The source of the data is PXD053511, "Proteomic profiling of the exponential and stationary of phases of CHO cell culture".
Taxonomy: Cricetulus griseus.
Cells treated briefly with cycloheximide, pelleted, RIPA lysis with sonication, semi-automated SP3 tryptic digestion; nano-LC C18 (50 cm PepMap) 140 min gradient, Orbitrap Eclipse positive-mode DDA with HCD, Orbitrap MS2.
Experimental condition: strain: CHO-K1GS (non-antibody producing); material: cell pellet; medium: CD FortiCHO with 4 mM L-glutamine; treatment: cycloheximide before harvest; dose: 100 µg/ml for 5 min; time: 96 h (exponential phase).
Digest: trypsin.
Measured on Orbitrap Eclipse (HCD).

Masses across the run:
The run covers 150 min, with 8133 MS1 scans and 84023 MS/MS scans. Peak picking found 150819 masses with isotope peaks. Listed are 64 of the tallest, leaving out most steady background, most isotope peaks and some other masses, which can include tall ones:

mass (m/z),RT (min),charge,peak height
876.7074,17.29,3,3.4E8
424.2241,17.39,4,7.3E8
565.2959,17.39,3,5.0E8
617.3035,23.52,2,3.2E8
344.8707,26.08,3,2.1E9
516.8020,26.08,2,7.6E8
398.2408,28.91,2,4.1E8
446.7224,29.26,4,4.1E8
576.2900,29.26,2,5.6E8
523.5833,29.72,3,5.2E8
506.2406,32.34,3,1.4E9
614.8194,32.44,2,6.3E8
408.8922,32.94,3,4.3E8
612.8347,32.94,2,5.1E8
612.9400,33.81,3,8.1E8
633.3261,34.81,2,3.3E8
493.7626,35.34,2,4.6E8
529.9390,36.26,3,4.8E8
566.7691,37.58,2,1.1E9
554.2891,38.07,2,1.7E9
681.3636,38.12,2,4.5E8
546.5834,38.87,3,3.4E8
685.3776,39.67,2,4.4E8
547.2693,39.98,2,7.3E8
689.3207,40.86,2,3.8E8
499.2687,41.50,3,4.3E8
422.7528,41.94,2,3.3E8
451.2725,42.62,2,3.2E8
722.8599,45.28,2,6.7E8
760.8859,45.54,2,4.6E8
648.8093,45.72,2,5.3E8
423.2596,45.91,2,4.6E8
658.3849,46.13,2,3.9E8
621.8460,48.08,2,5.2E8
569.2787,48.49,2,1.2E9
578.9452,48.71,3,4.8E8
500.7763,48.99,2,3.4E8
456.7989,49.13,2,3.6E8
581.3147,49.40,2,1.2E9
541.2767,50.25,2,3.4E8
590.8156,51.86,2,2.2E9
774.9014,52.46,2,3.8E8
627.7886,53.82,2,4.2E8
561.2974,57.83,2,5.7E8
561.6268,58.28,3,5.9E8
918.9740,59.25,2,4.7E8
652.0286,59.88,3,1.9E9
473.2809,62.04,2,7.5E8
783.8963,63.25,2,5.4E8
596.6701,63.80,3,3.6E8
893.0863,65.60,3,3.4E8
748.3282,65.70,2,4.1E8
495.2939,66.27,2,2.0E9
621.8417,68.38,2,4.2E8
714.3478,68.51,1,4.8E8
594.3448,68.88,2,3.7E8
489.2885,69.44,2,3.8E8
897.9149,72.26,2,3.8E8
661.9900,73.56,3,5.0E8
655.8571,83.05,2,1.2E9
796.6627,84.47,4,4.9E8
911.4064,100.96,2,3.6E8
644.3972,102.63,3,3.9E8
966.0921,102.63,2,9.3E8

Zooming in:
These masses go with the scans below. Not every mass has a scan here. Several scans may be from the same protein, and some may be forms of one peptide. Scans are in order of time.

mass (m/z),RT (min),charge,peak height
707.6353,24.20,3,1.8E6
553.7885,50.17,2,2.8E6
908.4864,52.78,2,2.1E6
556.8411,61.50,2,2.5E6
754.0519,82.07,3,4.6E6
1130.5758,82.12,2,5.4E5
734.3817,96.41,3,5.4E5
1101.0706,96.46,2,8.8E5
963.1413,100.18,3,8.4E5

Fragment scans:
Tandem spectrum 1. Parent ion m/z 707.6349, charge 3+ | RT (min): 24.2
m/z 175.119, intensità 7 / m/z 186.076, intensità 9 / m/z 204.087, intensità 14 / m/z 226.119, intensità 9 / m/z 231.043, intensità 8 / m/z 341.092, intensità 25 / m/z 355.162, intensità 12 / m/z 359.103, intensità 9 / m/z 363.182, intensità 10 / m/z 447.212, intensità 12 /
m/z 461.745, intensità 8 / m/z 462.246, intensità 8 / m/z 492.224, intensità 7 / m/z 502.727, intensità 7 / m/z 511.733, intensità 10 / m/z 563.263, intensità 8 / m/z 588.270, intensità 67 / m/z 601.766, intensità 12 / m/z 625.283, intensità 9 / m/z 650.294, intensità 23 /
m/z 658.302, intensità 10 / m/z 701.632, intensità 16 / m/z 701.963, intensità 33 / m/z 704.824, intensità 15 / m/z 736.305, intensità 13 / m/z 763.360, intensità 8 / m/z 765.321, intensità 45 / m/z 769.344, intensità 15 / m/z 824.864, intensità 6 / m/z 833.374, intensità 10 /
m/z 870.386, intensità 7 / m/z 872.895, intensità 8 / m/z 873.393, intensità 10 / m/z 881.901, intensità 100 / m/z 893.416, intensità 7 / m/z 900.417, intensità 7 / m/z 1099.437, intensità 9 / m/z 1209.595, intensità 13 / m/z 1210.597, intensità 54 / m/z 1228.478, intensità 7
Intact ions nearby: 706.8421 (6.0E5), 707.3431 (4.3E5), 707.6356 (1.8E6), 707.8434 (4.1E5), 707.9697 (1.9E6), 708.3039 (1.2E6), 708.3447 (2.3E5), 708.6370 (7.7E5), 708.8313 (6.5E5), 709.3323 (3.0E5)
Annotated peaks:
ion	m/z
y1	175.119
y3	363.182
y4	492.224
y5	563.263
y6	650.294
y7	765.321
y8	893.416
y8(2+)	447.212
y9(2+)	511.733
y12(2+)	704.824
y13(2+)	769.344
y14(2+)	833.374
y15(2+)	881.901
y15(3+)	588.270
b2	231.043
b3	359.103
b9	1099.437
b10	1228.478
b12(2+)	736.305
y9-H2O(2+)	502.727
y14-NH3(2+)	824.864
y15-H2O(2+)	872.895
y15-NH3(2+)	873.393
b3-H2O	341.092
parent-H2O(3+)	701.632
parent-NH3(3+)	701.963
internal QP	226.119
internal PQE	355.162
Peptide call: C(pyrocam)SQPQEKEEEKDSAEGMR
Estimated confidence: medium
Other possibilities: nothing close
Source protein: Activating signal cointegrator 1 complex subunit 3 (Dhx37, A0A8C2MBM7), if the peptide is right

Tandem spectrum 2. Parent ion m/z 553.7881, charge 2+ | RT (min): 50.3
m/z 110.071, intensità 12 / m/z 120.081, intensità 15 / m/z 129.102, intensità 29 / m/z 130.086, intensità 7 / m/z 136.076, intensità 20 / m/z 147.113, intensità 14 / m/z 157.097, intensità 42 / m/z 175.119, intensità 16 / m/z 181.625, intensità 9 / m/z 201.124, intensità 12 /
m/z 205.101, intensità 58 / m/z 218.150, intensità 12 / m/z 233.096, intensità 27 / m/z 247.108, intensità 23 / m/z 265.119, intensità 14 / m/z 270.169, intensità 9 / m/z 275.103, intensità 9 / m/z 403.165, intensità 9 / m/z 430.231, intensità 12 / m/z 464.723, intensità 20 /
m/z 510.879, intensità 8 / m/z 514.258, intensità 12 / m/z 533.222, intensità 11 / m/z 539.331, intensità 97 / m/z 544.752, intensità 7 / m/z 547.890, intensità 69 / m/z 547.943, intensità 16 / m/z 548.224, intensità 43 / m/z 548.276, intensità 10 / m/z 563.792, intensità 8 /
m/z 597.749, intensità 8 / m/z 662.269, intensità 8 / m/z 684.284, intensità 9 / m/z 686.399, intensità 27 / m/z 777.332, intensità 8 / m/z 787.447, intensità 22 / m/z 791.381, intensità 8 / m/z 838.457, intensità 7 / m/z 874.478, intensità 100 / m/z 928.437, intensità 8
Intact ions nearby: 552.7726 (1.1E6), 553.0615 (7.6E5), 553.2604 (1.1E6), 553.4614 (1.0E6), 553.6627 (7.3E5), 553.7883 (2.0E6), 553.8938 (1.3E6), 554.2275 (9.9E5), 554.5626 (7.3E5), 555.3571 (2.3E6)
Annotated peaks:
ion	m/z
y1	175.119
y5	539.331
y5(2+)	270.169
y6	686.399
y7	787.447
y8	874.478
b2	233.096
b4-H2O	403.165
a2	205.101
F immonium	120.081
Peptide call: TMSTFPVAPR
Estimated confidence: high
Other possibilities: nothing close
Source protein: Activating signal cointegrator 1 complex subunit 3 (Dhx37, A0A8C2MBM7)

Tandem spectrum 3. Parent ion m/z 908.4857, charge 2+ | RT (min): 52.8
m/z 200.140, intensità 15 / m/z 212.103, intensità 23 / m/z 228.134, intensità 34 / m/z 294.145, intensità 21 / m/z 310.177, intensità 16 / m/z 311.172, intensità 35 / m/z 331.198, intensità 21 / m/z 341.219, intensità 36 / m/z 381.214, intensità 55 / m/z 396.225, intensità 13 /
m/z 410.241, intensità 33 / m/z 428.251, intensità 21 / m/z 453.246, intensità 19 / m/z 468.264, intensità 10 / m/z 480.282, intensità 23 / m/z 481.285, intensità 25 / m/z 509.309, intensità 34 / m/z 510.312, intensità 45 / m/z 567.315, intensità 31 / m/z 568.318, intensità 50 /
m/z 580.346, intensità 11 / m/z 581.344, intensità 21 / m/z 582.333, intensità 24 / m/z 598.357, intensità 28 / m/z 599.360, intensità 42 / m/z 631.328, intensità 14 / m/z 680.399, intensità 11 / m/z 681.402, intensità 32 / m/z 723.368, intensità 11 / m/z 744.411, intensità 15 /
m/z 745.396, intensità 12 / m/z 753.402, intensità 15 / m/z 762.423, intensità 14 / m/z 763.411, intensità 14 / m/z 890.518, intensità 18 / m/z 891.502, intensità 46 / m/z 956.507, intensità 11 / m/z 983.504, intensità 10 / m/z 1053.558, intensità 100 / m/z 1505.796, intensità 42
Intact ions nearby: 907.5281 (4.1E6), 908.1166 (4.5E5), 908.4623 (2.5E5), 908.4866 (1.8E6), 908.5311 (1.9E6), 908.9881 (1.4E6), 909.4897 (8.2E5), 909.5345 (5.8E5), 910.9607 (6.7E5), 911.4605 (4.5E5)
Annotated peaks:
ion	m/z
y3	331.198
y10	956.507
y11	1053.558
y15	1505.796
y15(2+)	753.402
b2	212.103
b3	311.172
b7	763.411
b3-NH3	294.145
b7-H2O	745.396
internal PNLQ	453.246
Peptide call: NPVPNLQPPPSGTSVPSK
Estimated confidence: fairly high
Other possibilities: nothing close
Source protein: Activating signal cointegrator 1 complex subunit 3 (Dhx37, A0A8C2MBM7)

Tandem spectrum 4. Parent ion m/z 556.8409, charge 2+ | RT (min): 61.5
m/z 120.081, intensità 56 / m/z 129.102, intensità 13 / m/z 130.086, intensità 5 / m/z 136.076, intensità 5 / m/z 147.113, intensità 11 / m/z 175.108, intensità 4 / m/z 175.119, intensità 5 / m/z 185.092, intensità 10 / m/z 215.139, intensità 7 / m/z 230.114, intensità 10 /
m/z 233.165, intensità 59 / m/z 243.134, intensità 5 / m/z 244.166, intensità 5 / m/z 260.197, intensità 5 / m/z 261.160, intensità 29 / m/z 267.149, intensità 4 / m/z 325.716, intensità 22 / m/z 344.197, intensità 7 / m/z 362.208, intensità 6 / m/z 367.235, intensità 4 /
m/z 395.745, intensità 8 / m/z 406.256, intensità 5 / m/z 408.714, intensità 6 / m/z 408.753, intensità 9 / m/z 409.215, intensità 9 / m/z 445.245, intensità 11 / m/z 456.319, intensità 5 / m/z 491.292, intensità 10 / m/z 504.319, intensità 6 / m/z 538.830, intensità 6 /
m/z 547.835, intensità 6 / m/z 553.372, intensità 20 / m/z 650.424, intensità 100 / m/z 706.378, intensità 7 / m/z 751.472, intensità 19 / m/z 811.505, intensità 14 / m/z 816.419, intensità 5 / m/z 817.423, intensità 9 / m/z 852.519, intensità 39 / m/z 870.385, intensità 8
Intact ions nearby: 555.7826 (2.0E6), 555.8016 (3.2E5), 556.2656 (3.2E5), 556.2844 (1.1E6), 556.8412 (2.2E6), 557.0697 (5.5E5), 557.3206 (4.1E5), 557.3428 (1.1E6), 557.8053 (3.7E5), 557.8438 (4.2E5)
Annotated peaks:
ion	m/z
y1	147.113
y2	260.197
y4	456.319
y5	553.372
y6	650.424
y6(2+)	325.716
y7	751.472
y8	852.519
b2	261.160
b3	362.208
y1-H2O	129.102
y1-NH3	130.086
y7-H2O(2+)	367.235
y9-H2O(2+)	491.292
b3-H2O	344.197
b4-H2O	445.245
a2	233.165
parent-H2O(2+)	547.835
internal PPPVI	504.319
F immonium	120.081
Peptide call: LFTTPPPVIK
Estimated confidence: high
Other possibilities: nothing close
Source protein: Activating signal cointegrator 1 complex subunit 3 (Dhx37, A0A8C2MBM7)

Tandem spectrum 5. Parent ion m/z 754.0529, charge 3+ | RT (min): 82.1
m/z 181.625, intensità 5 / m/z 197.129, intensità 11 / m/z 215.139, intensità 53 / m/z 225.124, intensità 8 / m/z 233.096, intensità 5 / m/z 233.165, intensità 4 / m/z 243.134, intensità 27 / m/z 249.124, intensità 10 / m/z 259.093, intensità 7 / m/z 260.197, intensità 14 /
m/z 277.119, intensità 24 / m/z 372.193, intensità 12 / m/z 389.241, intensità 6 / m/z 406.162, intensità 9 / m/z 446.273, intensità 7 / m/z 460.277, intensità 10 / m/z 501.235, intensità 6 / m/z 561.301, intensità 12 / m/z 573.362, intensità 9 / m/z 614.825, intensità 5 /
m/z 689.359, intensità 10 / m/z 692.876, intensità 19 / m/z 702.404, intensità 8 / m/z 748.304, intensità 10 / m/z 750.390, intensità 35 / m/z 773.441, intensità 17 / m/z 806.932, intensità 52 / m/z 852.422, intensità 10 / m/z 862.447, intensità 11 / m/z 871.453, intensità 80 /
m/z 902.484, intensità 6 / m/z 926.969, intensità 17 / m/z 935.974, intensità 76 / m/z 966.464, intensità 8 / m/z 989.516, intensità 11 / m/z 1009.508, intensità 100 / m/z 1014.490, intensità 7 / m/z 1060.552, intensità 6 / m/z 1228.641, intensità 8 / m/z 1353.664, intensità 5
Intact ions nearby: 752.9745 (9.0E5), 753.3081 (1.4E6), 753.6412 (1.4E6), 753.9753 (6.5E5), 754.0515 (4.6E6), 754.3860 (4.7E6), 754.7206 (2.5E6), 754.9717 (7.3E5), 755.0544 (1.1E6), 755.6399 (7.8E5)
Annotated peaks:
ion	m/z
y2	260.197
y3	389.241
y4	460.277
y5	573.362
y6	702.404
y7	773.441
y8	902.484
y9	989.516
y10	1060.552
y12	1228.641
y12(2+)	614.825
y13(2+)	692.876
y14(2+)	750.390
y15(2+)	806.932
y16(2+)	871.453
y17(2+)	935.974
y18(2+)	1009.508
b2	243.134
y16-H2O(2+)	862.447
y17-H2O(2+)	926.969
b2-H2O	225.124
b3-H2O	372.193
b4-H2O	501.235
b8-H2O	1014.490
a2	215.139
internal FE-CO	249.124
internal EE	259.093
internal FE	277.119
internal FEE	406.162
Peptide call: ELFEELDRPAASEAELAELK
Estimated confidence: high
Other possibilities: nothing close
Source protein: Activating signal cointegrator 1 complex subunit 3 (Dhx37, A0A8C2MBM7)

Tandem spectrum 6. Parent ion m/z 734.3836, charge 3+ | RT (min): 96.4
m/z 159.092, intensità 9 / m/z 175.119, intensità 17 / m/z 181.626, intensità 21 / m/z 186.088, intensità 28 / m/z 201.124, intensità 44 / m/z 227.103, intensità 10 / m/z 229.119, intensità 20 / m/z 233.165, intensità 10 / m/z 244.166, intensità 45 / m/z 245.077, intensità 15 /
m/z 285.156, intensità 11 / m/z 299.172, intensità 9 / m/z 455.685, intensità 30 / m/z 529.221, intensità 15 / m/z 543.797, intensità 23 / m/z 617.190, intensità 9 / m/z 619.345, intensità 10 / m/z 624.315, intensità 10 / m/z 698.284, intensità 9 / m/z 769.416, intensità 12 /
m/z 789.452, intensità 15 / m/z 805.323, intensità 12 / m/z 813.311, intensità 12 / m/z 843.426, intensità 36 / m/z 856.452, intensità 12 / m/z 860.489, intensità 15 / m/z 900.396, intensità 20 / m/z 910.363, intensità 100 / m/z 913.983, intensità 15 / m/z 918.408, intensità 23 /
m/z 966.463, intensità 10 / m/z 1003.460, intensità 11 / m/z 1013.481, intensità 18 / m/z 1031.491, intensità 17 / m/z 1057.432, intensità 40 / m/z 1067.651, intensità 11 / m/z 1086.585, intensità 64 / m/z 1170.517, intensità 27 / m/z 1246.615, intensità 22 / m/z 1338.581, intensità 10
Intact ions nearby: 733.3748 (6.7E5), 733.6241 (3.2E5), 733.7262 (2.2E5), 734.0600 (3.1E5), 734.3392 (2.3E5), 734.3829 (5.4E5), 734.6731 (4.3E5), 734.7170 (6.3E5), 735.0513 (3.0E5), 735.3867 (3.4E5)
Annotated peaks:
ion	m/z
y2	244.166
y5	619.345
y7	789.452
y8	860.489
y10	1086.585
y10(2+)	543.797
y11	1246.615
b2	186.088
b3	299.172
b9	856.452
internal AVN	285.156
Peptide call: GQLTTAVNAVC(cam)PEAGLFLDPK
Estimated confidence: fairly high
Other possibilities: nothing close
Source protein: Activating signal cointegrator 1 complex subunit 3 (Dhx37, A0A8C2MBM7)

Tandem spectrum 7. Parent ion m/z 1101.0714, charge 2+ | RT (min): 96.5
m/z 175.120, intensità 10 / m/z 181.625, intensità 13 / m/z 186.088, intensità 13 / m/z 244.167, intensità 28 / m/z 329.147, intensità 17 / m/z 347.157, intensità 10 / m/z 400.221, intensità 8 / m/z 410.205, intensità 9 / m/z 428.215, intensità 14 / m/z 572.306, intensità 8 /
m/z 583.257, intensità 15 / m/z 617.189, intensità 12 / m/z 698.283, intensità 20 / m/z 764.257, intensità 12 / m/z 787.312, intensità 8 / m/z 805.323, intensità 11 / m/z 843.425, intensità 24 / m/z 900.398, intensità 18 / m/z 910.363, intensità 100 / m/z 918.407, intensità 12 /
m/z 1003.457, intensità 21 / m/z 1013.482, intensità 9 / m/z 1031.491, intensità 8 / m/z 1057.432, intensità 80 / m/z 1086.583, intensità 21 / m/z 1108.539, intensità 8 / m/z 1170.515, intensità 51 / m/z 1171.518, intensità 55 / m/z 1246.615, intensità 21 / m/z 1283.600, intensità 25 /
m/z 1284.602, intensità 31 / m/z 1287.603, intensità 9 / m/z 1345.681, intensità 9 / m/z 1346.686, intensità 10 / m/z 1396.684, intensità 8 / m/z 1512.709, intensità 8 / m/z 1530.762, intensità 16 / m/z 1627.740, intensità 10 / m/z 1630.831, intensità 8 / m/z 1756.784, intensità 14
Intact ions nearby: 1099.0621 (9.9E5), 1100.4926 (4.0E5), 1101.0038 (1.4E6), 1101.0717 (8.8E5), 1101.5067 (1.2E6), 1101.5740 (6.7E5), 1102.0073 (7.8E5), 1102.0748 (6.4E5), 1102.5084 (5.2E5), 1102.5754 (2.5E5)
The same neutral mass as scan 6, in a different charge state and at about the same time. Shared peaks include scan 6's b2, y2, y10 and y11.
Annotated peaks:
ion	m/z
y2	244.167
y10	1086.583
y11	1246.615
y12	1345.681
y14	1530.762
b2	186.088
b4	400.221
b6	572.306
y12 iso1	1346.686
Peptide call: GQLTTAVNAVC(cam)PEAGLFLDPK
Estimated confidence: fairly high
Other possibilities: nothing close
Source protein: Activating signal cointegrator 1 complex subunit 3 (Dhx37, A0A8C2MBM7)
Another precursor seems to contribute: TSGTVEDDLIIFPDDC(cam)EFK, charge 2, m/z 1101.00; its peaks: b4 347.157, y4 583.257, y5 698.283, b8 805.323, y7 910.363, b9 918.407, b10 1031.491, y8 1057.432, y9 1170.515, y10 1283.600, y11 1396.684

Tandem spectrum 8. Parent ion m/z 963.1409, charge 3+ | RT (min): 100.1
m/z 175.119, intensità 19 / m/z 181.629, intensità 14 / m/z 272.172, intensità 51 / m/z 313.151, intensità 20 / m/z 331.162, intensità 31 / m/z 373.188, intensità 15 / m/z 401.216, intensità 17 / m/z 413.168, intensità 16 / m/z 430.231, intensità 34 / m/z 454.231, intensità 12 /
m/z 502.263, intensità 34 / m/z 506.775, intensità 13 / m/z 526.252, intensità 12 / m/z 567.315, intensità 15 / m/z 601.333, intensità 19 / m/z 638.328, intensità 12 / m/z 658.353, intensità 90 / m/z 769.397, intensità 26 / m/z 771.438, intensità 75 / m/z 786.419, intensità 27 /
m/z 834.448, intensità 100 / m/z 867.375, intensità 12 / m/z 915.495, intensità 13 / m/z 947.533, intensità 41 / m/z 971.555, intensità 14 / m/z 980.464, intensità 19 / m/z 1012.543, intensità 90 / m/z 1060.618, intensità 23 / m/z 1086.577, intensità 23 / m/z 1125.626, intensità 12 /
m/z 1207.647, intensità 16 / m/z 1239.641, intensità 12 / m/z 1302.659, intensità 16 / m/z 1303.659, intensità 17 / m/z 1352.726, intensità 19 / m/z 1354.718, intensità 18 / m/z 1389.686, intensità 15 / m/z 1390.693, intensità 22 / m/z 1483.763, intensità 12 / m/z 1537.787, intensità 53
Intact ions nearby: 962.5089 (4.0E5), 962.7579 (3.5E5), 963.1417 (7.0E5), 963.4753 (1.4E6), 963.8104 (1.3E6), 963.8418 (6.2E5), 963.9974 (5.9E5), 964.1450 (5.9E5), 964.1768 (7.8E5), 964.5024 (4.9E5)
Annotated peaks:
ion	m/z
y1	175.119
y2	272.172
y3	401.216
y4	502.263
y5	601.333
y6	658.353
y7	771.438
y9	971.555
y10	1086.577
y12	1302.659
y13	1389.686
b3	331.162
b4	430.231
b8	915.495
b3-H2O	313.151
internal PQF	373.188
y12 iso1	1303.659
y13 iso1	1390.693
Peptide call: TTQVPQFLYEAGYSSEDSIIGVTEPR
Estimated confidence: high
Other possibilities: nothing close
Source protein: Activating signal cointegrator 1 complex subunit 3 (Dhx37, A0A8C2MBM7)
Another precursor seems to contribute: TGQVGVMLPEVQLPEGELPAQAAAGADLK, charge 3, m/z 963.84; its peaks: b8 786.419, y11 1012.543, y12 1125.626, b12 1239.641, b13 1352.726, y16 1537.787

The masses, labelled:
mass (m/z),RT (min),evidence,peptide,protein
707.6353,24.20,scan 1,C(pyrocam)SQPQEKEEEKDSAEGMR (uncertain),"Dhx37, if the peptide is right"
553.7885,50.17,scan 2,TMSTFPVAPR,Dhx37
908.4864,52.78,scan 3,NPVPNLQPPPSGTSVPSK,Dhx37
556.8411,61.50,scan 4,LFTTPPPVIK,Dhx37
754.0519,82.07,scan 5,ELFEELDRPAASEAELAELK,Dhx37
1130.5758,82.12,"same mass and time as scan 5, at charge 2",ELFEELDRPAASEAELAELK,Dhx37
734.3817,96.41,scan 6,GQLTTAVNAVC(cam)PEAGLFLDPK,Dhx37
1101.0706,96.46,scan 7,GQLTTAVNAVC(cam)PEAGLFLDPK,Dhx37
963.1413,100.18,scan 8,TTQVPQFLYEAGYSSEDSIIGVTEPR,Dhx37

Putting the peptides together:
- Scans 2, 3, 4, 5, 6, 7 and 8: 6 peptides of Activating signal cointegrator 1 complex subunit 3 (Dhx37, A0A8C2MBM7). These scans cover residues 199-216, 278-303, 418-427, 769-778, 806-825 and 888-908 of its 1152 residues. Scan 1 may belong here too.